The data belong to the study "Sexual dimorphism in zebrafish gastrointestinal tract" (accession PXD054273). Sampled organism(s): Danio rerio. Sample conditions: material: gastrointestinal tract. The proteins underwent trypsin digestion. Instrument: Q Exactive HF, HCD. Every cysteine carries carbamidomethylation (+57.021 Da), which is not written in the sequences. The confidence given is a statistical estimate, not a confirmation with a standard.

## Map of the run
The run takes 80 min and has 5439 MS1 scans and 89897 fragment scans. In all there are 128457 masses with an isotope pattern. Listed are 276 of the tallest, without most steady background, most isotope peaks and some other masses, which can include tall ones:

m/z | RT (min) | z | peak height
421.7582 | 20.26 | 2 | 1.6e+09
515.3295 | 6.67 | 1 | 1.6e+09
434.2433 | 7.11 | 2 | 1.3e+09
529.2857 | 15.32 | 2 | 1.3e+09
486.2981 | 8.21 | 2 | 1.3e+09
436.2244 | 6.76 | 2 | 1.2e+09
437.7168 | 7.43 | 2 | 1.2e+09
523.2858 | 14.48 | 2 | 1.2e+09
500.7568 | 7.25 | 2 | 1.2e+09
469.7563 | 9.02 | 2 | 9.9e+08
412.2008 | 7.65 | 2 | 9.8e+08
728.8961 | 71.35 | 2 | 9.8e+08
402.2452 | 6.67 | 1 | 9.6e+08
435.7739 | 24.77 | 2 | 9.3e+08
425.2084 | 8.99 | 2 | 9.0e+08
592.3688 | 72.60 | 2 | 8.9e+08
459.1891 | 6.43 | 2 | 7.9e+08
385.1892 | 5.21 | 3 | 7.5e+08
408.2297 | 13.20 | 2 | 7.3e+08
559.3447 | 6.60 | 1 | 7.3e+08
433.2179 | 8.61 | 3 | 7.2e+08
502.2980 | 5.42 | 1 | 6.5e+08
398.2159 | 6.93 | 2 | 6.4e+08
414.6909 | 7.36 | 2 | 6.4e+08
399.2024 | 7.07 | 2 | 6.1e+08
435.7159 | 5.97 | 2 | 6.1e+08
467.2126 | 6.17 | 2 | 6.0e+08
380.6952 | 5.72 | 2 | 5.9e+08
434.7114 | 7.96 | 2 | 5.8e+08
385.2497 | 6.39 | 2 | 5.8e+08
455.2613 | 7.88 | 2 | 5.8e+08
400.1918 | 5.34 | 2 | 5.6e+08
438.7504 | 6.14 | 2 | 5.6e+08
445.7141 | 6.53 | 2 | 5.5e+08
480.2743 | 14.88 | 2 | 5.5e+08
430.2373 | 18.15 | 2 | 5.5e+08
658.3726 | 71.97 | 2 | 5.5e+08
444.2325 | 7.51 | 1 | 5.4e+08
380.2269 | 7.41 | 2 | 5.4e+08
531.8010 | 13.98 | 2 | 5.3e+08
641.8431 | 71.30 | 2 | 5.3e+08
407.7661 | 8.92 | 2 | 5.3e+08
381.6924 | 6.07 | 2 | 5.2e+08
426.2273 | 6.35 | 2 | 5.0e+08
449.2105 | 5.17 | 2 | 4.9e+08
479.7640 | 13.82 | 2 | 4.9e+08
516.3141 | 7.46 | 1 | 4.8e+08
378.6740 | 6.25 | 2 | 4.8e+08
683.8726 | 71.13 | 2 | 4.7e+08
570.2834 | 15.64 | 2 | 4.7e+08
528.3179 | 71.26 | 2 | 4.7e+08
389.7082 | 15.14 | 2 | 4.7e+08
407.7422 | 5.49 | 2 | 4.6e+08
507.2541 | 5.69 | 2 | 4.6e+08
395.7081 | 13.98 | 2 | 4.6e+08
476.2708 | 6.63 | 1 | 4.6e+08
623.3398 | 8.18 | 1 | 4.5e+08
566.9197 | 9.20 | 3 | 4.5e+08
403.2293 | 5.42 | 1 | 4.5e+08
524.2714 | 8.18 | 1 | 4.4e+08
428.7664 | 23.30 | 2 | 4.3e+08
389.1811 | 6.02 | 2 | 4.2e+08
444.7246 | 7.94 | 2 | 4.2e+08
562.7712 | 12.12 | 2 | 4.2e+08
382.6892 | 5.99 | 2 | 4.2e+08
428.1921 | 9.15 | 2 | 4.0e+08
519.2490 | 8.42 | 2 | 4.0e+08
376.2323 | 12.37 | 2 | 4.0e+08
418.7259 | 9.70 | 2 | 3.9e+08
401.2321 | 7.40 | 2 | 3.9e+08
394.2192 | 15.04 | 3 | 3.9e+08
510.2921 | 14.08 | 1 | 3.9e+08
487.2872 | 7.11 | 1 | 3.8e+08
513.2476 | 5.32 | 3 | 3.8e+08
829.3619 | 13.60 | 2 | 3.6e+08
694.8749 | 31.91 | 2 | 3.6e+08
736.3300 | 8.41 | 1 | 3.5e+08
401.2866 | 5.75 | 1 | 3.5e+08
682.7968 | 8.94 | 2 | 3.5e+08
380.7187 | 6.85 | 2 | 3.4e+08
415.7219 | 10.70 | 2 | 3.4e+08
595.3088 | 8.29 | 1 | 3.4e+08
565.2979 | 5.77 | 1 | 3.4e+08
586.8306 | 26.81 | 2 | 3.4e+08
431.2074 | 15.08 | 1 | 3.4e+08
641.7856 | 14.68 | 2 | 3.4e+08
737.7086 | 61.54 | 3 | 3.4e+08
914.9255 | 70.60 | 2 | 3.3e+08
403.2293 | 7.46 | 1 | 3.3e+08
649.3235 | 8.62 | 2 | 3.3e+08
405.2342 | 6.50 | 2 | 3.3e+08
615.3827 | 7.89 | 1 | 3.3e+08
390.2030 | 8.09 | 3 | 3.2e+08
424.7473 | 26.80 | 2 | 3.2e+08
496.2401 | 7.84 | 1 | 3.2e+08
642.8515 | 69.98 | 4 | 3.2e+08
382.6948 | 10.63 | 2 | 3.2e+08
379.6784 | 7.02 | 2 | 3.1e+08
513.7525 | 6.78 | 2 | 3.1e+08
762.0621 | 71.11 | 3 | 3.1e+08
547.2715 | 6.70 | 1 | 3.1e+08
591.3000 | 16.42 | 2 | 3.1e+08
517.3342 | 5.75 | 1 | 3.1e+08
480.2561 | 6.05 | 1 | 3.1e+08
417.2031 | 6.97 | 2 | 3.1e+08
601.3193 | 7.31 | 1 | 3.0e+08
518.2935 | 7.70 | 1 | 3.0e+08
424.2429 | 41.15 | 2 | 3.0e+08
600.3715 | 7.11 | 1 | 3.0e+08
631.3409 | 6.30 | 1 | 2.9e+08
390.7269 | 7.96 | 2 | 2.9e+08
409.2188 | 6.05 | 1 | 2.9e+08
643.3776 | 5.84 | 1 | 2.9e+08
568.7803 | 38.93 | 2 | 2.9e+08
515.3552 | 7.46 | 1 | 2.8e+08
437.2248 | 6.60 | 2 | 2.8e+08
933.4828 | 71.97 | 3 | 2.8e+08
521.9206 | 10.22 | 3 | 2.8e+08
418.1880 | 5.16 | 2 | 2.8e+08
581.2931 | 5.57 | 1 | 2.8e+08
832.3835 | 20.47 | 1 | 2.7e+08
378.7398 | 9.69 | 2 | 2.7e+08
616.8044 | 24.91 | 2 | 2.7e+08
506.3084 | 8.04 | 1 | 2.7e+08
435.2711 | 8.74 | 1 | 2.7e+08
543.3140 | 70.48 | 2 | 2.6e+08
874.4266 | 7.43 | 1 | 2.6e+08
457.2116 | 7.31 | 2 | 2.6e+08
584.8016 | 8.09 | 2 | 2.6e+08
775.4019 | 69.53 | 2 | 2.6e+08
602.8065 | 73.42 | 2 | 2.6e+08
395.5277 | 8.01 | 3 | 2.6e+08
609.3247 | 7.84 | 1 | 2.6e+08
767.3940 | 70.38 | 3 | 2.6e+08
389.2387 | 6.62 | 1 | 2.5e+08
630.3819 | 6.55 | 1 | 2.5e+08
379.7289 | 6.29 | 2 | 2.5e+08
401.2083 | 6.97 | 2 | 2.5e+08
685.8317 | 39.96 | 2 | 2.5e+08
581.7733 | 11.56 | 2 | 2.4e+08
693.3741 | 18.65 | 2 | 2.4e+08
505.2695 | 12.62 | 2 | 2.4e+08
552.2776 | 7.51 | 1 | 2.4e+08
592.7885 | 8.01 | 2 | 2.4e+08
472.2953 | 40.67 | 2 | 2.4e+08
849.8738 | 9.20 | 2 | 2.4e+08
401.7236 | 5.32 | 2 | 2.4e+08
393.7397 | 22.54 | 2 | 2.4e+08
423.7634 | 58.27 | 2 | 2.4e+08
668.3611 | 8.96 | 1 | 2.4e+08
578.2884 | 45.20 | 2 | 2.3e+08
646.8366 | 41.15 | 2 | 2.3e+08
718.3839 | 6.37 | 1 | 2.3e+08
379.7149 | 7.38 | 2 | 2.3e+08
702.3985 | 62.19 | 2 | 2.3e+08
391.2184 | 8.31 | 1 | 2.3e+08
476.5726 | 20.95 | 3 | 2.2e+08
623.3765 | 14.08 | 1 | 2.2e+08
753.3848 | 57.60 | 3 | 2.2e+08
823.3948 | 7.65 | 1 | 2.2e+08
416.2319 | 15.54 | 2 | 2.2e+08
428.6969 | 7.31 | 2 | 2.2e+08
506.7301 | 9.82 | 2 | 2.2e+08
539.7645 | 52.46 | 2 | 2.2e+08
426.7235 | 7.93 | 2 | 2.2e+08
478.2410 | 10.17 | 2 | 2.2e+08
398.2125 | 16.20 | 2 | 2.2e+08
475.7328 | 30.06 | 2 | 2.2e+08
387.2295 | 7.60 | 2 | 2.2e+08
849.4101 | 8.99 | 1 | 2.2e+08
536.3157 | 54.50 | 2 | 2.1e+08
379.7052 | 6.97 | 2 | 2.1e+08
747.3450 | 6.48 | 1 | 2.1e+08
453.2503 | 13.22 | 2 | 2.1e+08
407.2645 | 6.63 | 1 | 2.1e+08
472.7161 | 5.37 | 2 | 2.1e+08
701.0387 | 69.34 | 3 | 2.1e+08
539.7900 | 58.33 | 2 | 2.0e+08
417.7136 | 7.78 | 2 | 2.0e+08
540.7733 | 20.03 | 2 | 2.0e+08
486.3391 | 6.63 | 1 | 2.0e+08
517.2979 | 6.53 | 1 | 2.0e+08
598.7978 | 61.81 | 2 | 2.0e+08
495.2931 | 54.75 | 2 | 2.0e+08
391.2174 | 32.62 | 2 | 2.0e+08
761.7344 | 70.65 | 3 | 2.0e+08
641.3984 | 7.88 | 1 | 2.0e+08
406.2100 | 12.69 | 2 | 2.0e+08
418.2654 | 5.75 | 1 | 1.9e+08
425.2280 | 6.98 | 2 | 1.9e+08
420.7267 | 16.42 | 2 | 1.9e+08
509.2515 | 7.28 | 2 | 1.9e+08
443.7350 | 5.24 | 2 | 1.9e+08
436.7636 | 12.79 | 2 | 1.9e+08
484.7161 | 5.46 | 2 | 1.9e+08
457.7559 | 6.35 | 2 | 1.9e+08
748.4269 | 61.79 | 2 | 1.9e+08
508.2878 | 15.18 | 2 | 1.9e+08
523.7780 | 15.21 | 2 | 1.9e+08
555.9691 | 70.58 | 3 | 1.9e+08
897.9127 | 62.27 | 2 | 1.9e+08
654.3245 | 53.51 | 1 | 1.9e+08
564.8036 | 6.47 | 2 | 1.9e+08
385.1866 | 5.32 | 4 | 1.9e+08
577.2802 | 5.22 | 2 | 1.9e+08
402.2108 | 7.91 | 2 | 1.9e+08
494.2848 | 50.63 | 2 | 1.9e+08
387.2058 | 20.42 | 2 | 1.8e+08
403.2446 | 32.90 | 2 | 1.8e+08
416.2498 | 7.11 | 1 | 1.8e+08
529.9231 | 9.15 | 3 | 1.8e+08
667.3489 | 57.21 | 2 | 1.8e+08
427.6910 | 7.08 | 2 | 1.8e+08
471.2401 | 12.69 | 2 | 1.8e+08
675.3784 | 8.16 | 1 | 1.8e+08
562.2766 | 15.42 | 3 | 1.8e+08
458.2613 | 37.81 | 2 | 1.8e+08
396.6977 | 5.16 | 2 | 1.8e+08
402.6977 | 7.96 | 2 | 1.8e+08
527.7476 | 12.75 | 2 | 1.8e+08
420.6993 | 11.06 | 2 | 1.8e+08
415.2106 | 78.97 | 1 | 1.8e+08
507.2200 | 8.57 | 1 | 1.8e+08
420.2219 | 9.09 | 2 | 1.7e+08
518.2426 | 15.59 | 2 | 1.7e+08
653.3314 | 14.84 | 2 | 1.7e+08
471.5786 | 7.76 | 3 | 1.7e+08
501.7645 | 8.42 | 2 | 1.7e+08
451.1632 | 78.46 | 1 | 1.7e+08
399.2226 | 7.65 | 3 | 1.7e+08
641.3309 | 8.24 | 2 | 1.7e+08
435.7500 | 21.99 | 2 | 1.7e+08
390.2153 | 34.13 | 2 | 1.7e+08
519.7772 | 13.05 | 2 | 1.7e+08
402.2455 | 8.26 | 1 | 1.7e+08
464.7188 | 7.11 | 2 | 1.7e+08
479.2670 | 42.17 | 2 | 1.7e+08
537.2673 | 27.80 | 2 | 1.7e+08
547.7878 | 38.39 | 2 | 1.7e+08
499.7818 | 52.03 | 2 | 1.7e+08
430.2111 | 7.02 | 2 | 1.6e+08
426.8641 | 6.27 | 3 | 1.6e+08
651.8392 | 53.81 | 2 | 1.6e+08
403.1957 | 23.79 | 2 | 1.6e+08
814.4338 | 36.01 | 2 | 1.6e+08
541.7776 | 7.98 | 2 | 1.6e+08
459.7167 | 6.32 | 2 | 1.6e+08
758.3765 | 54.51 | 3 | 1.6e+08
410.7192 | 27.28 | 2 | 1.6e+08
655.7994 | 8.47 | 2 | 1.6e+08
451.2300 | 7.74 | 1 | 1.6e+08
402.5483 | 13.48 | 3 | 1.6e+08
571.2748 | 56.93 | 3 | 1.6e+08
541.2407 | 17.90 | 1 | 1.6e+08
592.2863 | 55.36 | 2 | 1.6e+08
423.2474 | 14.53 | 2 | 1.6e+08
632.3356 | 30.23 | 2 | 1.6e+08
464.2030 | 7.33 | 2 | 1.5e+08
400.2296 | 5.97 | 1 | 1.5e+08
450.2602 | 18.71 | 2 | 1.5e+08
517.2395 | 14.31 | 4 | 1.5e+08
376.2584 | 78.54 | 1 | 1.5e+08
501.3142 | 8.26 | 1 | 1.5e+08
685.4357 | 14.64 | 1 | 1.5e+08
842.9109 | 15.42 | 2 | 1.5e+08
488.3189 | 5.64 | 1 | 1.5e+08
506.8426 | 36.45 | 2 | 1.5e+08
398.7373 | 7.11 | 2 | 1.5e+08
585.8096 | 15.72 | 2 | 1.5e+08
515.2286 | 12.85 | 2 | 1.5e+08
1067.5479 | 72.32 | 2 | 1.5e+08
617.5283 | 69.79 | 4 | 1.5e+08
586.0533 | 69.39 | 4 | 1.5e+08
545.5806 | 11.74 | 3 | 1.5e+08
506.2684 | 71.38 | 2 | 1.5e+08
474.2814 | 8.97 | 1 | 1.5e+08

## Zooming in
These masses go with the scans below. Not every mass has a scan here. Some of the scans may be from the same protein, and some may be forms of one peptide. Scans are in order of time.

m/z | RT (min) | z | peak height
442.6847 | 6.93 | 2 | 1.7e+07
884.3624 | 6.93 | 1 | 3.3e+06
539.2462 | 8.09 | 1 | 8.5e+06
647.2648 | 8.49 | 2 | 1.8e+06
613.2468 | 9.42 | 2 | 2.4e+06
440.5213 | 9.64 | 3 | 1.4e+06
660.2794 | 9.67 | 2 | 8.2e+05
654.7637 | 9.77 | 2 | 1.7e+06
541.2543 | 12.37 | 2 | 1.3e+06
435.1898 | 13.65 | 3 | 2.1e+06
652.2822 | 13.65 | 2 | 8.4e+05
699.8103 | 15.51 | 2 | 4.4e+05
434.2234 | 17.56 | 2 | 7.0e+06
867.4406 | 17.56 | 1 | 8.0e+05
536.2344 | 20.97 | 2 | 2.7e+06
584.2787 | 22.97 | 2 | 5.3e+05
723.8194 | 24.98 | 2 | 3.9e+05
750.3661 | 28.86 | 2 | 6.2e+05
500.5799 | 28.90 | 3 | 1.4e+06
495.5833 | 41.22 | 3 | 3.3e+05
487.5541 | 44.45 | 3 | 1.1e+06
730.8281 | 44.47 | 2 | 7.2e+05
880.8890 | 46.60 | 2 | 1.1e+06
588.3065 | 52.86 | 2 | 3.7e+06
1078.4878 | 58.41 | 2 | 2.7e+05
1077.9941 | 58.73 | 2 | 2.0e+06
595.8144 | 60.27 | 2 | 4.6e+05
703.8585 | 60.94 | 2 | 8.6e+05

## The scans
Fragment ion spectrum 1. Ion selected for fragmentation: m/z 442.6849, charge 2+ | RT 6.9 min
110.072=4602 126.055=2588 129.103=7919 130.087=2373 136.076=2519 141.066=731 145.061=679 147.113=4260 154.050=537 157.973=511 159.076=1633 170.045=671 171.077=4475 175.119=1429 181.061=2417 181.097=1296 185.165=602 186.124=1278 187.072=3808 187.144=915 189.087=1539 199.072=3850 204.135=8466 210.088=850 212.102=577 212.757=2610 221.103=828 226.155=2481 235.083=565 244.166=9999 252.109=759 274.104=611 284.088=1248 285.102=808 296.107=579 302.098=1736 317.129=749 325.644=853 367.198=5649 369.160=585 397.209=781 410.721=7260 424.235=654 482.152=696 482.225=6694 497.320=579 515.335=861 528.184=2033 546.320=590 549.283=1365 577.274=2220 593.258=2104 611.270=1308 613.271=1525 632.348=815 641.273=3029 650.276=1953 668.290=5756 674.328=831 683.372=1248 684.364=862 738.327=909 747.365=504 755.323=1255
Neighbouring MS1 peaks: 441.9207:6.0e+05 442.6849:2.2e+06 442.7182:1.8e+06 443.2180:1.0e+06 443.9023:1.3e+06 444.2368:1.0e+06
Assigned peaks: [(204.135, "y2+"), (129.103, "y1-H2O+"), (482.225, "y4+"), (668.290, "y6+"), (367.198, "y3+"), (147.113, "y1+"), (199.072, "b2-H2O+"), (136.076, "immonium Y"), (130.087, "y1-NH3+"), (593.258, "y5-H2O+"), (650.276, "y6-H2O+"), (302.098, "internal GED"), (189.087, "a2+"), (611.270, "y5+"), (186.124, "y2-H2O+"), (755.323, "y7+"), (284.088, "internal GED-H2O"), (325.644, "y6-H2O++"), (274.104, "b3+"), (369.160, "y7-H2O++")]
Top hit: ESGEDYGK (near certain)

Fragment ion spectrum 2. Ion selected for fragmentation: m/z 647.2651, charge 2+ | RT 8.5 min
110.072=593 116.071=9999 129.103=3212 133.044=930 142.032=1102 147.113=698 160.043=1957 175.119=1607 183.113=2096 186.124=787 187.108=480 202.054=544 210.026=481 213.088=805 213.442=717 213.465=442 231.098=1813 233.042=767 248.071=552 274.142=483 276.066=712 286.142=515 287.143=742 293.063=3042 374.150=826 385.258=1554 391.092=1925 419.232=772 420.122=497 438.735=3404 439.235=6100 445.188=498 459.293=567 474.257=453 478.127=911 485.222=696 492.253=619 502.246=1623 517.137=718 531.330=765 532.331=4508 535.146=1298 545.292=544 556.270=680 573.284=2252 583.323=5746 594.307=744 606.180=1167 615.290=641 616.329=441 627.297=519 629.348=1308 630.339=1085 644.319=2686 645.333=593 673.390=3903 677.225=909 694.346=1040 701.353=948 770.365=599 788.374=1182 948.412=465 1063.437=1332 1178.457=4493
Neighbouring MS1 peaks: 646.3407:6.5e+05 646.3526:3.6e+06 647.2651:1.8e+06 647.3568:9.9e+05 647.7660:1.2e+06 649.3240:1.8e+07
Assigned peaks: [(116.071, "y1+"), (1178.457, "b11+"), (644.319, "b6+"), (573.284, "b5+"), (391.092, "internal CDD"), (231.098, "y2+"), (502.246, "b4+"), (1063.437, "b10+"), (788.374, "b8+"), (701.353, "b7+"), (133.044, "immonium C(cam)"), (478.127, "internal SCDD"), (374.150, "internal CNV"), (213.088, "y2-H2O+"), (485.222, "b4-NH3+"), (770.365, "b8-H2O+"), (545.292, "a5+"), (627.297, "b6-NH3+"), (445.188, "internal CNVA"), (420.122, "internal GSCD"), (948.412, "b9+"), (616.329, "a6+")]
Top hit: KCNVAAGSCDDP (near certain)

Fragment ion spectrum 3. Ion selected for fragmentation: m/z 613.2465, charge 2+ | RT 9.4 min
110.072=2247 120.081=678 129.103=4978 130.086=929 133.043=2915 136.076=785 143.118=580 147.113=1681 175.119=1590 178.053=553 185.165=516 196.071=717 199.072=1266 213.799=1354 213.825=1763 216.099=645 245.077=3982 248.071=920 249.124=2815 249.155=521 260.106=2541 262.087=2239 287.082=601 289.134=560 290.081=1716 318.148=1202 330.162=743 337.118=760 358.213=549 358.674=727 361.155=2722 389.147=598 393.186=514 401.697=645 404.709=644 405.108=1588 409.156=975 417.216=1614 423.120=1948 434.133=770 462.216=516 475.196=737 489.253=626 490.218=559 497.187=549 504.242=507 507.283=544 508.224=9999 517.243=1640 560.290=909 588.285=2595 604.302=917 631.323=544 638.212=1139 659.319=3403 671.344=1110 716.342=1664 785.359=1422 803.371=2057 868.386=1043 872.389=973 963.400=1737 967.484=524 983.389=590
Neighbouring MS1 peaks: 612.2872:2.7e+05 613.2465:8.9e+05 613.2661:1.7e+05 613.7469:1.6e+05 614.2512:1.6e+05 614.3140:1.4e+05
Assigned peaks: [(245.077, "y2-H2O+"), (659.319, "b6+"), (133.043, "immonium C(cam)"), (588.285, "b5+"), (803.371, "b8+"), (423.120, "y3+"), (963.400, "b9+"), (716.342, "b7+"), (517.243, "b4+"), (405.108, "y3-H2O+"), (785.359, "b8-H2O+"), (638.212, "y6+"), (560.290, "a5+"), (434.133, "internal GSCE"), (330.162, "b6++"), (358.674, "b7++"), (216.099, "internal AGS"), (489.253, "a4+"), (389.147, "internal CDI"), (289.134, "b2+"), (631.323, "a6+"), (393.186, "b8-H2O++")]
Top hit: KCDIAAGSCED (near certain)

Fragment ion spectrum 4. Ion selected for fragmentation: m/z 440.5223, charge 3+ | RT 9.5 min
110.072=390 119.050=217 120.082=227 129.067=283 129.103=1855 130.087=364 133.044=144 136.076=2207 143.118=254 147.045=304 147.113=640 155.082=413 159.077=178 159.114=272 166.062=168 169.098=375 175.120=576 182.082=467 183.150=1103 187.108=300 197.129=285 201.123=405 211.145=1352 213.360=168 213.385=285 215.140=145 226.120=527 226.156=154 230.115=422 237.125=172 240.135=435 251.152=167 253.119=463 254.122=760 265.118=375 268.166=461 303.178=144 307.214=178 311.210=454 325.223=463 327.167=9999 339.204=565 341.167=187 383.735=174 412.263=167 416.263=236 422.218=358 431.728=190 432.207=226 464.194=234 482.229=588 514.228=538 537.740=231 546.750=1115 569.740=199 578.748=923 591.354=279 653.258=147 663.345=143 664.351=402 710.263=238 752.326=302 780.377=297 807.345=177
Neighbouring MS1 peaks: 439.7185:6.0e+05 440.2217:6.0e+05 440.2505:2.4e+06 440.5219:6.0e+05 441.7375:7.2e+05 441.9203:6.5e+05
Assigned peaks: [(136.076, "immonium Y"), (546.750, "y8-CH4SO++"), (578.748, "y8++"), (482.229, "y7-CH4SO++"), (175.120, "y1+"), (514.228, "y7++"), (265.118, "a2+"), (464.194, "y3+"), (569.740, "y8-H2O++"), (807.345, "y6-CH4SO+"), (133.044, "immonium C(cam)")]
Top hit: YERPYM[Oxidation]CER (very likely)

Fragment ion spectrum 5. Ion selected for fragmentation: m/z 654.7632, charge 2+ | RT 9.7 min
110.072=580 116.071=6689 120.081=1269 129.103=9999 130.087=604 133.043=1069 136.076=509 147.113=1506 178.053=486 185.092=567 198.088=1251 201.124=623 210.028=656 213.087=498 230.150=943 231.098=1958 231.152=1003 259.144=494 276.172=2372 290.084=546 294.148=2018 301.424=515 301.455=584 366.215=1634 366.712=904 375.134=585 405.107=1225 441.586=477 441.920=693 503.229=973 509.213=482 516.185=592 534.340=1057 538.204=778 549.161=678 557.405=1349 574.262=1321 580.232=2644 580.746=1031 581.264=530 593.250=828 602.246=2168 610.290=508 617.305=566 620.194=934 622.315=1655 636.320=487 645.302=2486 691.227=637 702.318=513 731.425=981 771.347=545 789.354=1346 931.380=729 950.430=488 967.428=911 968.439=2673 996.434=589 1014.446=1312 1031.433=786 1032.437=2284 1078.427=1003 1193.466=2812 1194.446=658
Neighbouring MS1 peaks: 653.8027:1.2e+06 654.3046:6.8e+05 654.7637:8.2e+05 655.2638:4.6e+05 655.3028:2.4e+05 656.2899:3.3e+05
Assigned peaks: [(116.071, "y1+"), (1193.466, "b11+"), (645.302, "b6+"), (231.098, "y2+"), (789.354, "b8+"), (574.262, "b5+"), (405.107, "internal CED"), (133.043, "immonium C(cam)"), (1078.427, "b10+"), (503.229, "b4+"), (931.380, "b9-H2O+"), (375.134, "internal CDV"), (617.305, "a6+"), (771.347, "b8-H2O+"), (702.318, "b7+"), (213.087, "y2-H2O+")]
Top hit: KCDVAAGSCEDP (near certain)

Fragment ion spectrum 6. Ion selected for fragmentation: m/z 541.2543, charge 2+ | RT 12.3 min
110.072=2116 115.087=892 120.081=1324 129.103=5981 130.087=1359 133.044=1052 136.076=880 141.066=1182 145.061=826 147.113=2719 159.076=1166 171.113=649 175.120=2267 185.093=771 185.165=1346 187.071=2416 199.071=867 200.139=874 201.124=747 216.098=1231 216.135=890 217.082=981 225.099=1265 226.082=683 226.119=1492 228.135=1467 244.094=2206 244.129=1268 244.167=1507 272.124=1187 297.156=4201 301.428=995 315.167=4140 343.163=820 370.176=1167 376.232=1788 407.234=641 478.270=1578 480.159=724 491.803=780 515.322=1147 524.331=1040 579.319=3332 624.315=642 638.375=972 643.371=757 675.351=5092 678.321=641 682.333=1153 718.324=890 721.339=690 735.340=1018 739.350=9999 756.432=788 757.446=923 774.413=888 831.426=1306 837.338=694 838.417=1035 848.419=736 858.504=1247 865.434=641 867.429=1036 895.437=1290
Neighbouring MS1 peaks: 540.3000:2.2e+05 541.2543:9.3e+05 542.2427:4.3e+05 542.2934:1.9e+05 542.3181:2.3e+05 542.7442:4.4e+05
Assigned peaks: [(739.350, "y6+"), (129.103, "y1-H2O+"), (675.351, "y6-CH4SO+"), (315.167, "a4+"), (579.319, "y5+"), (147.113, "y1+"), (187.071, "b2+"), (244.094, "b3+"), (478.270, "y4+"), (130.087, "y1-NH3+"), (895.437, "y8+"), (216.098, "a3+"), (272.124, "internal N[Deamidated]GV"), (370.176, "y6++"), (159.076, "a2+"), (515.322, "y5-CH4SO+"), (133.044, "immonium C(cam)"), (838.417, "y7+"), (343.163, "b4+"), (480.159, "internal CTAM[Oxidation]"), (721.339, "y6-H2O+"), (226.082, "b3-H2O+"), (407.234, "y3+")]
Top hit: AN[Deamidated]GVCTAM[Oxidation]IK (near certain)

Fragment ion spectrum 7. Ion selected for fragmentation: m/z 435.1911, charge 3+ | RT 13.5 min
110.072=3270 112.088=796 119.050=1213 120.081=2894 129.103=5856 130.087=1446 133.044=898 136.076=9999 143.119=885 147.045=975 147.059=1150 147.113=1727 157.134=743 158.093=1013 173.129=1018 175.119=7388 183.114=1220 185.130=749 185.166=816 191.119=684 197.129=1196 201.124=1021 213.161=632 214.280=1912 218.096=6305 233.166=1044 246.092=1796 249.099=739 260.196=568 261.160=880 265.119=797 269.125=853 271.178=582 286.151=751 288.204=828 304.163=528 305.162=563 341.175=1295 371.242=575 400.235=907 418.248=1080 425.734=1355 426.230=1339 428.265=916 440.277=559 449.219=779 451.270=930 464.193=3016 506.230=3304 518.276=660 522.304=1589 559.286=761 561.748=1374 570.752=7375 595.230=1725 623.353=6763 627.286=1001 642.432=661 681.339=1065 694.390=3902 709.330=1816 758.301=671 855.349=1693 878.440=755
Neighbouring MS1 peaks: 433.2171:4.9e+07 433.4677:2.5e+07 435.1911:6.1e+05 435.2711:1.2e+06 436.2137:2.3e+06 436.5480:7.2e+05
Against scan 4, the neutral mass is about 15.99 Da lighter. Shared peaks include that scan's y1+ and y3+. Shifted by that mass, divided by the ion's charge: scan 4's y7++ to 506.230, y8++ to 570.752.
Assigned peaks: [(136.076, "immonium Y"), (175.119, "y1+"), (570.752, "y8++"), (506.230, "y7++"), (464.193, "y3+"), (709.330, "b5+"), (595.230, "y4+"), (855.349, "y6+"), (561.748, "y8-H2O++"), (681.339, "a5+"), (158.093, "y1-NH3+"), (133.044, "immonium C(cam)"), (265.119, "a2+"), (112.088, "immonium R-NH3"), (449.219, "b3+"), (286.151, "y2-H2O+"), (758.301, "y5+"), (304.163, "y2+")]
Top hit: YERPYMCER (near certain)

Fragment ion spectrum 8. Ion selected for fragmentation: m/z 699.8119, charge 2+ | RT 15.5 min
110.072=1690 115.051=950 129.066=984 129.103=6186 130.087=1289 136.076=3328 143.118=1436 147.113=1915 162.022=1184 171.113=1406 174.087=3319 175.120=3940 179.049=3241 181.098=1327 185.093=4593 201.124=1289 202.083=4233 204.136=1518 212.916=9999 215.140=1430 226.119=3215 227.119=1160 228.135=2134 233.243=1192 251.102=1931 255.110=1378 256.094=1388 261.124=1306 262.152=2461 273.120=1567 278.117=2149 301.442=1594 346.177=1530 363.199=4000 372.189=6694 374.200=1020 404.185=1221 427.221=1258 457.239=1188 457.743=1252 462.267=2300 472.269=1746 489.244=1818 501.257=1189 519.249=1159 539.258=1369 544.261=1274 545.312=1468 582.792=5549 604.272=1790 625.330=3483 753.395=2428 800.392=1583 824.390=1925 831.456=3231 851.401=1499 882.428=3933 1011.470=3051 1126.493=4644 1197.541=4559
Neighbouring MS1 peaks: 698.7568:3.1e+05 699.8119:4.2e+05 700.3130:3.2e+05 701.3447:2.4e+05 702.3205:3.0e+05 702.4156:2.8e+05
Assigned peaks: [(1126.493, "y9+"), (1197.541, "y10+"), (202.083, "b2+"), (363.199, "y3+"), (175.120, "y1+"), (882.428, "y7+"), (625.330, "y5+"), (136.076, "immonium Y"), (174.087, "a2+"), (1011.470, "y8+"), (262.152, "y2+"), (753.395, "y6+"), (462.267, "y4+"), (273.120, "b3+"), (346.177, "y3-NH3+"), (256.094, "b3-NH3+"), (255.110, "b3-H2O+")]
Top hit: NSADEEQYVTSR (near certain)

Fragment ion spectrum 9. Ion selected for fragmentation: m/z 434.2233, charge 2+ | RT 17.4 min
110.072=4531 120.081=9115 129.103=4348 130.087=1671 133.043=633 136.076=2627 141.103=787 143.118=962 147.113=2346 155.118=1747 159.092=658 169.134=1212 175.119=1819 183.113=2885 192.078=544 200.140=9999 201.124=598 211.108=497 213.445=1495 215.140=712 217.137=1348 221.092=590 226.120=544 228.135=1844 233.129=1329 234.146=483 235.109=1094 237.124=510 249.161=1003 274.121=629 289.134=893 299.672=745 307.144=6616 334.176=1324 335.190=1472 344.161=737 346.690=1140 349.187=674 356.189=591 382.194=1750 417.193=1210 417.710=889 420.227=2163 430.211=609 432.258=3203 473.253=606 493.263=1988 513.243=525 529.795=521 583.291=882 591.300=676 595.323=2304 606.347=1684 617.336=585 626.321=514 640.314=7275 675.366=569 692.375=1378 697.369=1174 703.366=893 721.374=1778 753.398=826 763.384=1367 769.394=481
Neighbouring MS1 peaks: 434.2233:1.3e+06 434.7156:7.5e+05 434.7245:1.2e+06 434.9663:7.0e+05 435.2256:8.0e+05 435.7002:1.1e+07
Assigned peaks: [(200.140, "a2+"), (640.314, "y5+"), (307.144, "y2+"), (129.103, "y1-H2O+"), (136.076, "immonium Y"), (147.113, "y1+"), (420.227, "y3+"), (228.135, "b2+"), (130.087, "y1-NH3+"), (334.176, "internal LGY"), (289.134, "y2-H2O+"), (583.291, "y4+"), (753.398, "y6+"), (133.043, "immonium C(cam)"), (430.211, "b4-H2O+"), (211.108, "b2-NH3+")]
Top hit: NLGYICK (near certain)

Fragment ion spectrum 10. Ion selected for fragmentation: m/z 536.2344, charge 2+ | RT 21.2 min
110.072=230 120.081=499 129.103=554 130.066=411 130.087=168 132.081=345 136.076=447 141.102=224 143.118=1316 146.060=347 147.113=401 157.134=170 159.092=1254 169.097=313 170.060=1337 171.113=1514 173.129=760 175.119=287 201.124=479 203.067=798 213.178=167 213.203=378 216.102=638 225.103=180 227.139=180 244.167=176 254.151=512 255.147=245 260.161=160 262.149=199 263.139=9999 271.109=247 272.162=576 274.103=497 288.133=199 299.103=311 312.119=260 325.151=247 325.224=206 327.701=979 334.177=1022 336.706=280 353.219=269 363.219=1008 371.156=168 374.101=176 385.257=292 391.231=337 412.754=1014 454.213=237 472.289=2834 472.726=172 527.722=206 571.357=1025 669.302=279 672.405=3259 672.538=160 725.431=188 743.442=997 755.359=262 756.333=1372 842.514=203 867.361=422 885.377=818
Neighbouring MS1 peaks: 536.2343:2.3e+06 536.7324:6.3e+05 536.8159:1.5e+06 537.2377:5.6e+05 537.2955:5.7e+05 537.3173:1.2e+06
Assigned peaks: [(756.333, "y6+"), (159.092, "immonium W"), (885.377, "y7+"), (129.103, "y1-H2O+"), (120.081, "immonium F"), (867.361, "y7-H2O+"), (147.113, "y1+"), (669.302, "y5+"), (454.213, "y3+"), (527.722, "p-NH3++"), (288.133, "a2+"), (130.087, "y1-NH3+")]
Top hit: WESTNCFK (very likely)

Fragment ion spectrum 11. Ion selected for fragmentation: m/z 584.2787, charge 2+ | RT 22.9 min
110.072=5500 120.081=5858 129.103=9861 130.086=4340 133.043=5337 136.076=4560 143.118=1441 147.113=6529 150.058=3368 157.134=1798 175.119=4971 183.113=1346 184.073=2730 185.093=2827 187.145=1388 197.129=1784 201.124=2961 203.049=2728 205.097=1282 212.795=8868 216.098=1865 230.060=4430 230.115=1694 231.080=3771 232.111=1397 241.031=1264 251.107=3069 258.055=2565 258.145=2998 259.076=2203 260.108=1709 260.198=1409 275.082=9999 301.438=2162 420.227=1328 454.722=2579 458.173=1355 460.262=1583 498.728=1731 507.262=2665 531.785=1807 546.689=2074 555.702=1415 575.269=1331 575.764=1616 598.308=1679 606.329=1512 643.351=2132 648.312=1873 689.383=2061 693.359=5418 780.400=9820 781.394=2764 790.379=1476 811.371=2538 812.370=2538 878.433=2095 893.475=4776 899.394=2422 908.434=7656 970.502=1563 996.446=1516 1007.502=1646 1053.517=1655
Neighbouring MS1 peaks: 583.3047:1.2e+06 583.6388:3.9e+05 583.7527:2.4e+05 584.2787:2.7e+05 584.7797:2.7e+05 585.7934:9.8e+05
Assigned peaks: [(275.082, "b2+"), (129.103, "y1-H2O+"), (780.400, "y7+"), (147.113, "y1+"), (693.359, "y6+"), (133.043, "a1+"), (893.475, "y8+"), (130.086, "y1-NH3+"), (507.262, "y4+"), (258.055, "b2-NH3+"), (575.764, "p-NH3++"), (606.329, "y5+"), (260.198, "y2+"), (458.173, "b4-NH3+"), (575.269, "p-H2O++"), (420.227, "y3+")]
Top hit: CNLSSVSCIK (near certain)

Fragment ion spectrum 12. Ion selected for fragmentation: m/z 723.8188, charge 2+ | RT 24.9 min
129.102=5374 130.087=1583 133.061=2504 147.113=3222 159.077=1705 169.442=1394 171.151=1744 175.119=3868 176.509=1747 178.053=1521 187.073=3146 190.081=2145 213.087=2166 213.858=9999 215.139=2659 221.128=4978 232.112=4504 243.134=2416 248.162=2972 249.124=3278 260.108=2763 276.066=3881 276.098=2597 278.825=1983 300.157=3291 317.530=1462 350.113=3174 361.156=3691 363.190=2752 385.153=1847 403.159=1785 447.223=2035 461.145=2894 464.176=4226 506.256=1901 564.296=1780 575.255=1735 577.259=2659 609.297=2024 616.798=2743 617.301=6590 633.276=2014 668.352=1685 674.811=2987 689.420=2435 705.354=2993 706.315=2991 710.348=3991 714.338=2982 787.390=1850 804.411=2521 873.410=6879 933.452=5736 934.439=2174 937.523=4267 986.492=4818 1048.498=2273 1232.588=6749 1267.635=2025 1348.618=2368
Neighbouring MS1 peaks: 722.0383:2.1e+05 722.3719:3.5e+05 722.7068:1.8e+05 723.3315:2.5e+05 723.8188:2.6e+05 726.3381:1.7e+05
Assigned peaks: [(873.410, "y8+"), (129.102, "y1-H2O+"), (986.492, "y9+"), (710.348, "y7+"), (276.066, "b2+"), (147.113, "y1+"), (461.145, "b4+"), (609.297, "y6+"), (130.087, "y1-NH3+")]
Top hit: DCGQIYTGNYAGK (near certain)

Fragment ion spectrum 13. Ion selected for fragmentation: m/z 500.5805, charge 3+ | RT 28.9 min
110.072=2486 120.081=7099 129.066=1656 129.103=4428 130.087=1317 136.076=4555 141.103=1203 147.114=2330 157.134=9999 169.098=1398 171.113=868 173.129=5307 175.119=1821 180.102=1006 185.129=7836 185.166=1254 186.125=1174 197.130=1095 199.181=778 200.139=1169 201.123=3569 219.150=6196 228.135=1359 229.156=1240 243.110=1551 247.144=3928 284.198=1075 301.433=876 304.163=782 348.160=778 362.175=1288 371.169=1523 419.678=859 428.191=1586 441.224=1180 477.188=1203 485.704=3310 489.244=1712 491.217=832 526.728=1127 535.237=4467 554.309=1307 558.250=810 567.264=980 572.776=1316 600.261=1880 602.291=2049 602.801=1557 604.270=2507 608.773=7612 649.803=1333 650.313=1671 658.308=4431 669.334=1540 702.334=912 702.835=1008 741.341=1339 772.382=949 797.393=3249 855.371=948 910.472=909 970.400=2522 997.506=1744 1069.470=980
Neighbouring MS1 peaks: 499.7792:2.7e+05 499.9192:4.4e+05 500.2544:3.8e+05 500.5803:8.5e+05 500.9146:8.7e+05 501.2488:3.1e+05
Assigned peaks: [(797.393, "y6+"), (110.072, "immonium H"), (175.119, "y1+"), (997.506, "y8+"), (129.066, "b2+"), (243.110, "b3+"), (669.334, "y5+"), (572.776, "y9++"), (554.309, "y4+"), (441.224, "y3+"), (910.472, "y7+"), (304.163, "y2+")]
Top hit: GANLM[Oxidation]SIQDLHER (very likely)

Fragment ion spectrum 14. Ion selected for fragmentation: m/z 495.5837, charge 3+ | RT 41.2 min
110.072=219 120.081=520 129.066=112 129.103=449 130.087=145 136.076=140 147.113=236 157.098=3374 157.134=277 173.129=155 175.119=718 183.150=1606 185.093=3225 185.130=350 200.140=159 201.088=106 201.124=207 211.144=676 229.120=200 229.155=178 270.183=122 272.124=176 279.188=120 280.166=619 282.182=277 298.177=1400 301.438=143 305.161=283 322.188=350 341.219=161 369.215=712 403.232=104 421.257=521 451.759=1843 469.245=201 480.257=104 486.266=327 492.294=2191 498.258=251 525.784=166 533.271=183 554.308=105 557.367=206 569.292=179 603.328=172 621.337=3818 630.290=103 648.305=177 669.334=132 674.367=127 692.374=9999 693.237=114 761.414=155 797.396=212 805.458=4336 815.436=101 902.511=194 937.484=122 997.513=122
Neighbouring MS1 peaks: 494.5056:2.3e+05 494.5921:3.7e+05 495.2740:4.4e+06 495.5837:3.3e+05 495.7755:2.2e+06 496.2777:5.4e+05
Assigned peaks: [(175.119, "y1+"), (110.072, "immonium H"), (797.396, "y6+"), (669.334, "y5+"), (997.513, "y8+"), (129.066, "b2+"), (554.308, "y4+")]
Top hit: GANLMSIQDLHER isolated at M+1 (likely)

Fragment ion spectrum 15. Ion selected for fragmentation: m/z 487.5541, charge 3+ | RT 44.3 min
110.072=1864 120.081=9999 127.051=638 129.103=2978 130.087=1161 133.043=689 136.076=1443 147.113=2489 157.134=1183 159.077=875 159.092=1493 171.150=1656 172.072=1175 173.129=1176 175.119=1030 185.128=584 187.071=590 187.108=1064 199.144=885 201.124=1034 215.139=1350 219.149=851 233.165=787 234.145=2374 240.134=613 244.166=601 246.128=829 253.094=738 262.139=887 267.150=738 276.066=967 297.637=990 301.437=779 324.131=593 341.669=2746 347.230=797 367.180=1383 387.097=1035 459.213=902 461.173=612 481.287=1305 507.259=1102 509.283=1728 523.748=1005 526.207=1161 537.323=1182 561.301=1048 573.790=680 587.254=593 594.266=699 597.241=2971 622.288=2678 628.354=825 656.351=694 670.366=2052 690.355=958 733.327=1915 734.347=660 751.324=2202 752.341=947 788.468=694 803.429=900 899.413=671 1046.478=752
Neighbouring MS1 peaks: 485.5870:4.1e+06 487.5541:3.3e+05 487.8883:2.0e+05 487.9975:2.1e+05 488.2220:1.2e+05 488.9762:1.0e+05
Assigned peaks: [(129.103, "y1-H2O+"), (597.241, "b5+"), (622.288, "y5+"), (147.113, "y1+"), (234.145, "y2+"), (751.324, "y6+"), (733.327, "y6-H2O+"), (110.072, "immonium H"), (159.092, "immonium W"), (130.087, "y1-NH3+"), (526.207, "b4+"), (507.259, "y4+"), (246.128, "a2+"), (347.230, "y3+"), (594.266, "y10++"), (133.043, "immonium C(cam)"), (324.131, "internal HDA")]
Top hit: SWHDALEDCISK (near certain)
Probable co-eluting peptide: RPPSAFFVFCSDHRPK, 4+, precursor 487.75. Ions: y2+ 244.166, b5+ 509.283, y4+ 537.323, b6+ 656.351, y7+ 899.413, y8+ 1046.478

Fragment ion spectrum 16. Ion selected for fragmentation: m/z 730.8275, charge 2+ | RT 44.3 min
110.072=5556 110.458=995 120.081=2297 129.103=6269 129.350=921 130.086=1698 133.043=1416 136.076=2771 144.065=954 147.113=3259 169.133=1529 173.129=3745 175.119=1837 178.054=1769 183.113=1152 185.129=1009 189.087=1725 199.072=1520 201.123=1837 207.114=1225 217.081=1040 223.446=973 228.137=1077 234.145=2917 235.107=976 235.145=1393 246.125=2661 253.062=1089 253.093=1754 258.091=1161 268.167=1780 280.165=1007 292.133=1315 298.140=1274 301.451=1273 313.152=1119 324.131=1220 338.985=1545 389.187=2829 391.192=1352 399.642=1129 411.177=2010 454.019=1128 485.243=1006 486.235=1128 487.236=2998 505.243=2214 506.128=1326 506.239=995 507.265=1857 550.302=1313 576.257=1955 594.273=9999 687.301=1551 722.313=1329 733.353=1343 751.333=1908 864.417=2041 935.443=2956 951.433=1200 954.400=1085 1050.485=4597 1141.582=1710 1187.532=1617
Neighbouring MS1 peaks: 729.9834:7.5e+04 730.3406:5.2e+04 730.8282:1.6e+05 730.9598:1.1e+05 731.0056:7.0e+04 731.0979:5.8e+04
Same neutral mass as scan 15, in a different charge state and at about the same time. The peaks in common include that scan's y1+, y2+, y4+, y6+ and y10++.
Assigned peaks: [(594.273, "y10++"), (129.103, "y1-H2O+"), (110.072, "immonium H"), (1050.485, "y9+"), (147.113, "y1+"), (935.443, "y8+"), (234.145, "y2+"), (246.125, "a2+"), (864.417, "y7+"), (411.177, "b3+"), (751.333, "y6+"), (507.265, "y4+"), (130.086, "y1-NH3+"), (1187.532, "y10+"), (687.301, "y11++"), (133.043, "immonium C(cam)"), (722.313, "p-NH3++"), (324.131, "internal HDA"), (954.400, "b8+")]
Top hit: SWHDALEDCISK (near certain)

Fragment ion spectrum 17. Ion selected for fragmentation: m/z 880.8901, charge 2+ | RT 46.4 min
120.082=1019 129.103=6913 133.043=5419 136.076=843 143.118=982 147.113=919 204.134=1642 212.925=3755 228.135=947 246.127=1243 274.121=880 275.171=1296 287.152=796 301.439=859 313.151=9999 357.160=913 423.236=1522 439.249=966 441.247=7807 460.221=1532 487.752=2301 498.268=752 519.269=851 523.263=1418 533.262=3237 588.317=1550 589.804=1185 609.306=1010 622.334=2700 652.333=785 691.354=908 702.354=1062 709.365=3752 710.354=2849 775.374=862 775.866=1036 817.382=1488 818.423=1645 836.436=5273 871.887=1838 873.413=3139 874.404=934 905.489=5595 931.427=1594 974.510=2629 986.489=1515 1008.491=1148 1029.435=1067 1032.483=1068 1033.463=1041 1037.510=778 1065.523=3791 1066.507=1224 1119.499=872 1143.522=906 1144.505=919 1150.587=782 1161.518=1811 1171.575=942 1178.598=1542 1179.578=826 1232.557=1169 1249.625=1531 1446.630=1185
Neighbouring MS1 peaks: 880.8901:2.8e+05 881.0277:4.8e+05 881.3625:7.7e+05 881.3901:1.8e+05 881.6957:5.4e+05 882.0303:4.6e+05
Relative to scan 12, this peptide measures about 314.14 Da heavier. Shared peaks include scan 12's y1+, y6+, y7+, y8+ and y9+.
Assigned peaks: [(129.103, "y1-H2O+"), (133.043, "immonium C(cam)"), (873.413, "y8+"), (710.354, "y7+"), (871.887, "p-H2O++"), (204.134, "y2+"), (986.489, "y9+"), (275.171, "y3+"), (1446.630, "y13+"), (609.306, "y6+"), (1171.575, "y11+"), (147.113, "y1+"), (136.076, "immonium Y"), (287.152, "a2+")]
Top hit: QWDCGQIYTGNYAGK (very likely)

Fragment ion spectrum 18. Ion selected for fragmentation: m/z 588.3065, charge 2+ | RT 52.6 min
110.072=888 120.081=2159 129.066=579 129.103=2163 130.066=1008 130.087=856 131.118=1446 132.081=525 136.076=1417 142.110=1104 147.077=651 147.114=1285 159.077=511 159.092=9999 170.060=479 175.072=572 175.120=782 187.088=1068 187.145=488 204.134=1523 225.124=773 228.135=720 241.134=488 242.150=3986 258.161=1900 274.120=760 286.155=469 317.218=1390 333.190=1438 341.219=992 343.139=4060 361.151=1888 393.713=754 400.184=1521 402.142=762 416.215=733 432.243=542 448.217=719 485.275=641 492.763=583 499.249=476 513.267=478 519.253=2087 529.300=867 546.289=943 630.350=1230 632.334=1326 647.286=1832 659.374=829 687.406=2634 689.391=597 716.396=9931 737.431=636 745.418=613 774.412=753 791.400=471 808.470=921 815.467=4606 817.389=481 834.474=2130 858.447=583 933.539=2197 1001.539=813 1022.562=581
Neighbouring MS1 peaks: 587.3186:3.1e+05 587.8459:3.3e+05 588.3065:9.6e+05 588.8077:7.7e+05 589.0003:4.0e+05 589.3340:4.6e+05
Assigned peaks: [(159.092, "immonium W"), (716.396, "y7+"), (815.467, "y8+"), (343.139, "b3-H2O+"), (129.103, "y1-H2O+"), (258.161, "internal WV-CO"), (361.151, "b3+"), (204.134, "y2+"), (400.184, "internal GLND"), (317.218, "y3+"), (147.114, "y1+"), (546.289, "y5+"), (130.087, "y1-NH3+"), (659.374, "y6+"), (1001.539, "y9+"), (274.120, "internal SW"), (228.135, "internal LN"), (147.077, "a2+"), (492.763, "y9-NH3++"), (175.072, "b2+"), (432.243, "y4+"), (286.155, "internal WV")]
Top hit: SSWVGLNDIGK (near certain)
Probable co-eluting peptide: LQVFPTIASAK, 2+, precursor 587.85. Ions: b2+ 242.150, b3+ 341.219, y7+ 687.406, y8+ 834.474, y9+ 933.539

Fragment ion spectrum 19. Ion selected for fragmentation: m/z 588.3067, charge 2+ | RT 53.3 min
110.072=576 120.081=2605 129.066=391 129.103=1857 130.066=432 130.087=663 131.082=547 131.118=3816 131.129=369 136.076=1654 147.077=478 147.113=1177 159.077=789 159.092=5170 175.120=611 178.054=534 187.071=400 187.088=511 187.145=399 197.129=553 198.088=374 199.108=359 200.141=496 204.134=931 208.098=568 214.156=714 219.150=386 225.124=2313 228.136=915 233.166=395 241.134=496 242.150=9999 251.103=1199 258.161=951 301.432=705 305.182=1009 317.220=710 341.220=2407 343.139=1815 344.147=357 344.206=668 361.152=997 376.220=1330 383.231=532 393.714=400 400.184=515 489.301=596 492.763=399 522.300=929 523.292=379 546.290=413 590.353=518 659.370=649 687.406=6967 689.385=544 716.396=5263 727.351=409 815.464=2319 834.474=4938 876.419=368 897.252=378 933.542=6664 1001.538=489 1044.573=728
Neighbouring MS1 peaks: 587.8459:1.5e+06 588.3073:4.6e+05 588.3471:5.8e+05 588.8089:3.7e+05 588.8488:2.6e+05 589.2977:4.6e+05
Same precursor as scan 18. The peaks in common include that scan's y1+, y2+, y3+, y5+, y6+, y7+, y8+ and y9+.
Assigned peaks: [(716.396, "y7+"), (159.092, "immonium W"), (815.464, "y8+"), (129.103, "y1-H2O+"), (343.139, "b3-H2O+"), (147.113, "y1+"), (361.152, "b3+"), (204.134, "y2+"), (317.220, "y3+"), (130.087, "y1-NH3+"), (659.370, "y6+"), (400.184, "internal GLND"), (1001.538, "y9+"), (147.077, "a2+"), (546.290, "y5+"), (492.763, "y9-NH3++")]
Top hit: SSWVGLNDIGK (near certain)
Probable co-eluting peptide: LQVFPTIASAK, 2+, precursor 587.85. Ions: b2+ 242.150, y3+ 305.182, b3+ 341.220, y4+ 376.220, y5+ 489.301, y6+ 590.353, y7+ 687.406, y8+ 834.474, y9+ 933.542

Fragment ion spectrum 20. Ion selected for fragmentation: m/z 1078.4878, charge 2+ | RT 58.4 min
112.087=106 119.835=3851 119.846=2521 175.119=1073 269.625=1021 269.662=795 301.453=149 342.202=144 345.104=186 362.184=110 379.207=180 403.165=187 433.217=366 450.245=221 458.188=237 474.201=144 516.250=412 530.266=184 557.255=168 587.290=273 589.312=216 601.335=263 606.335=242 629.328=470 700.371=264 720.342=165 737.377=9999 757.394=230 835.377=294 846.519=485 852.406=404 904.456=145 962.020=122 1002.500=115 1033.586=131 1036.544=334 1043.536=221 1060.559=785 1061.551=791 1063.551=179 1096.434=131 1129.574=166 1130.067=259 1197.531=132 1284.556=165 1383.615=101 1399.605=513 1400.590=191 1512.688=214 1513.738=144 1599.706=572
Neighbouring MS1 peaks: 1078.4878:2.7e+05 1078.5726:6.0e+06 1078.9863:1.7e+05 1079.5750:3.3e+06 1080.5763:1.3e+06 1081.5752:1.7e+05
Assigned peaks: [(175.119, "y1+"), (1599.706, "y14+"), (1399.605, "y12+"), (458.188, "b5+"), (1512.688, "y13+"), (345.104, "b4+"), (557.255, "b6+"), (1284.556, "y11+"), (1197.531, "y10+"), (112.087, "immonium R-NH3")]
Top hit: DGGDLVSIN[Deamidated]SADEEQYVTSR (very likely)

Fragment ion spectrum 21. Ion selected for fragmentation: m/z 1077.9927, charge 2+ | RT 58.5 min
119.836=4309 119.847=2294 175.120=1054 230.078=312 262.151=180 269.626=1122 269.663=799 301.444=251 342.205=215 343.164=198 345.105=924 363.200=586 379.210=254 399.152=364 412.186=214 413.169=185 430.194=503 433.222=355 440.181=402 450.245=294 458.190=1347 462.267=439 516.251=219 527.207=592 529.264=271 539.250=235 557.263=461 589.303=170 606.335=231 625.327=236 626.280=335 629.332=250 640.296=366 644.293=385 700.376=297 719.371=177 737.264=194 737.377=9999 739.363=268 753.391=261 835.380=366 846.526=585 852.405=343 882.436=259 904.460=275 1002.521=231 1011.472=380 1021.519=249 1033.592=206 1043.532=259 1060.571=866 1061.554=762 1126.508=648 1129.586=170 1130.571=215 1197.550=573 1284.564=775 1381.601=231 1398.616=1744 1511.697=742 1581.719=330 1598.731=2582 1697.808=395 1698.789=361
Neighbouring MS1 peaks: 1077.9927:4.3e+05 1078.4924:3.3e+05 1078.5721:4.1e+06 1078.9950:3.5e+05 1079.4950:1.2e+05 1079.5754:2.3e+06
Relative to scan 20, the neutral mass is about 0.99 Da lighter. Shared peaks include scan 20's b4+, b5+, b6+, y1+, y10+ and y11+. Moved by the same mass: that scan's y12+ to 1398.616, y13+ to 1511.697, y14+ to 1598.731.
Assigned peaks: [(1598.731, "y14+"), (1398.616, "y12+"), (458.190, "b5+"), (175.120, "y1+"), (345.105, "b4+"), (1284.564, "y11+"), (1511.697, "y13+"), (1126.508, "y9+"), (363.200, "y3+"), (1197.550, "y10+"), (430.194, "a5+"), (557.263, "b6+"), (462.267, "y4+"), (440.181, "b5-H2O+"), (1697.808, "y15+"), (644.293, "b7+"), (1011.472, "y8+"), (626.280, "b7-H2O+"), (1581.719, "y14-NH3+"), (230.078, "b3+"), (529.264, "a6+"), (739.363, "b8-H2O+"), (753.391, "y6+"), (882.436, "y7+"), (625.327, "y5+"), (539.250, "b6-H2O+"), (1381.601, "y12-NH3+"), (343.164, "internal GGDL"), (262.151, "y2+")]
Top hit: DGGDLVSINSADEEQYVTSR (near certain)

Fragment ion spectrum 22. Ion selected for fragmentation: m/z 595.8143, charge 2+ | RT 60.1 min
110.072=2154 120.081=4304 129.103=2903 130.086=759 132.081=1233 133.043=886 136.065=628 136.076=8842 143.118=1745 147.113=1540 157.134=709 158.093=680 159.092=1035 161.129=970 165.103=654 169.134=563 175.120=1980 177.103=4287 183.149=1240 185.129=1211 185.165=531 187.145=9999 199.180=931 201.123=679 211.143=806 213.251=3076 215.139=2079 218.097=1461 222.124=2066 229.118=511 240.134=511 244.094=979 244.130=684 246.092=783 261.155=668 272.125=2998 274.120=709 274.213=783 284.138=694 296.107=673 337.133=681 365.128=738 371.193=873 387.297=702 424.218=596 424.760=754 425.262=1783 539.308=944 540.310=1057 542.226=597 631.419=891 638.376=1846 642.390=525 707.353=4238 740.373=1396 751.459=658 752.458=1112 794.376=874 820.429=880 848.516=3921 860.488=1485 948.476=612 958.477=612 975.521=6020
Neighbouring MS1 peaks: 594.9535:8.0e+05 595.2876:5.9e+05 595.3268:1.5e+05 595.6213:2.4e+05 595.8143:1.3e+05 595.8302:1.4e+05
Assigned peaks: [(136.076, "immonium Y"), (707.353, "y5+"), (272.125, "b3+"), (129.103, "y1-H2O+"), (147.113, "y1+"), (159.092, "immonium W"), (820.429, "y6+"), (371.193, "b4+"), (130.086, "y1-NH3+"), (244.130, "a3+"), (261.155, "y2+"), (424.218, "y3+")]
Top hit: GDVVIPWYNK (near certain)

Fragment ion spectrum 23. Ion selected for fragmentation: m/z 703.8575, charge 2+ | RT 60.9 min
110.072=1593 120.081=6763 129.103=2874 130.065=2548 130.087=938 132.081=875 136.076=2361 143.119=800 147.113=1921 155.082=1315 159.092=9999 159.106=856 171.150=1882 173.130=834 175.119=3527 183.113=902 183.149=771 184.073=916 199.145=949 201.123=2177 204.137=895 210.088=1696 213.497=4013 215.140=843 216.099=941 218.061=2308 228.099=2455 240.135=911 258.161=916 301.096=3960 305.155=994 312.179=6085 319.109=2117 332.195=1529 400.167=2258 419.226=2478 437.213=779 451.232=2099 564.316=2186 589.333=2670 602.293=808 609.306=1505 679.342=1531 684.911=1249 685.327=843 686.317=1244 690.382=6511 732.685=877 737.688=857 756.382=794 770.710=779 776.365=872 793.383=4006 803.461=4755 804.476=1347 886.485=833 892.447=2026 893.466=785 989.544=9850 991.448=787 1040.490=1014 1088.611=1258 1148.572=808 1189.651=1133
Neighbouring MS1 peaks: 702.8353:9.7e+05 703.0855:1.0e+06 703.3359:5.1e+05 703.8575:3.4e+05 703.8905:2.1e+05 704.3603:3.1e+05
Assigned peaks: [(159.092, "immonium W"), (989.544, "y10+"), (690.382, "y8+"), (803.461, "y9+"), (301.096, "b3-H2O+"), (129.103, "y1-H2O+"), (589.333, "y7+"), (419.226, "y5+"), (218.061, "b2+"), (400.167, "b4-H2O+"), (201.123, "internal TV"), (319.109, "b3+"), (147.113, "y1+"), (332.195, "y4+"), (1088.611, "y11+"), (1189.651, "y12+"), (216.099, "internal SGA"), (130.087, "y1-NH3+"), (183.113, "internal TV-H2O"), (204.137, "y2+"), (215.140, "internal LT"), (173.130, "internal TV-CO")]
Top hit: GCTVWLTGLSGAGK (near certain)

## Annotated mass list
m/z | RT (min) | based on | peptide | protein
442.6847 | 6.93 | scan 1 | ESGEDYGK | C-type mannose receptor 2 isoform X1 (A0AC58IBQ2)
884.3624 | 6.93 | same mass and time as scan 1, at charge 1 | ESGEDYGK | C-type mannose receptor 2 isoform X1 (A0AC58IBQ2)
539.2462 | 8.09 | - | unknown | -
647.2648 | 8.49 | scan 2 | KCNVAAGSCDDP | grna
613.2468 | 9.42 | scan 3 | KCDIAAGSCED | grna
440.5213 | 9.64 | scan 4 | YERPYM[Oxidation]CER | C-type mannose receptor 2 isoform X1 (A0AC58IBQ2)
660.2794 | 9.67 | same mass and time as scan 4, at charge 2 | YERPYM[Oxidation]CER | C-type mannose receptor 2 isoform X1 (A0AC58IBQ2)
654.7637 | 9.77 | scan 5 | KCDVAAGSCEDP | grna
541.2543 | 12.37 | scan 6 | AN[Deamidated]GVCTAM[Oxidation]IK | C-type mannose receptor 2 isoform X1 (A0AC58IBQ2)
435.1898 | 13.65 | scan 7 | YERPYMCER | C-type mannose receptor 2 isoform X1 (A0AC58IBQ2)
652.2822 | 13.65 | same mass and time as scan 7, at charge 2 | YERPYMCER | C-type mannose receptor 2 isoform X1 (A0AC58IBQ2)
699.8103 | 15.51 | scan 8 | NSADEEQYVTSR | C-type mannose receptor 2 isoform X1 (A0AC58IBQ2)
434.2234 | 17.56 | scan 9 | NLGYICK | C-type mannose receptor 2 isoform X1 (A0AC58IBQ2)
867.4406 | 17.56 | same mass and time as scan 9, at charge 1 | NLGYICK | C-type mannose receptor 2 isoform X1 (A0AC58IBQ2)
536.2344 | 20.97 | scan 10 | WESTNCFK | C-type mannose receptor 2 isoform X1 (A0AC58IBQ2)
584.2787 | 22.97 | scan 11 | CNLSSVSCIK | grna
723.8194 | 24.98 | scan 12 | DCGQIYTGNYAGK | C-type mannose receptor 2 isoform X1 (A0AC58IBQ2)
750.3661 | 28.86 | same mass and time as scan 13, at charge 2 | GANLM[Oxidation]SIQDLHER | C-type mannose receptor 2 isoform X1 (A0AC58IBQ2)
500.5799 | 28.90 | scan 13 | GANLM[Oxidation]SIQDLHER | C-type mannose receptor 2 isoform X1 (A0AC58IBQ2)
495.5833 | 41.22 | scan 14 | GANLMSIQDLHER isolated at M+1 (uncertain) | C-type mannose receptor 2 isoform X1 (A0AC58IBQ2), if the peptide is right
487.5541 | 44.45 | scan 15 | SWHDALEDCISK | C-type mannose receptor 2 isoform X1 (A0AC58IBQ2)
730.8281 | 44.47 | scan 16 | SWHDALEDCISK | C-type mannose receptor 2 isoform X1 (A0AC58IBQ2)
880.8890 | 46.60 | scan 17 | QWDCGQIYTGNYAGK | C-type mannose receptor 2 isoform X1 (A0AC58IBQ2)
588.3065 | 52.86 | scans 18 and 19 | SSWVGLNDIGK | C-type mannose receptor 2 isoform X1 (A0AC58IBQ2)
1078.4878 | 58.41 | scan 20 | DGGDLVSIN[Deamidated]SADEEQYVTSR | C-type mannose receptor 2 isoform X1 (A0AC58IBQ2)
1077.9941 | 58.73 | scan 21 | DGGDLVSINSADEEQYVTSR | C-type mannose receptor 2 isoform X1 (A0AC58IBQ2)
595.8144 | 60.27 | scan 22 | GDVVIPWYNK | grna
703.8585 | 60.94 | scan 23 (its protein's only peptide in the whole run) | GCTVWLTGLSGAGK | papss2a (rests on one peptide)

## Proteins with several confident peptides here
- Scans 1, 4, 6, 7, 8, 9, 10, 12, 13, 15, 16, 17, 18, 19, 20 and 21: 12 peptides of C-type mannose receptor 2 isoform X1 (LOC100537272, A0AC58IBQ2). These scans cover residues 52-76, 198-217, 272-289, 297-305, 413-442 and 514-524 of its 2176 residues. Scan 14 may belong here too.
- Scans 2, 3, 5, 11 and 22: 5 peptides of Granulin a isoform X1 (grna, A0A8M3B8B0). These scans cover residues 334-345, 507-517, 595-606 and 944-963 of its 1141 residues.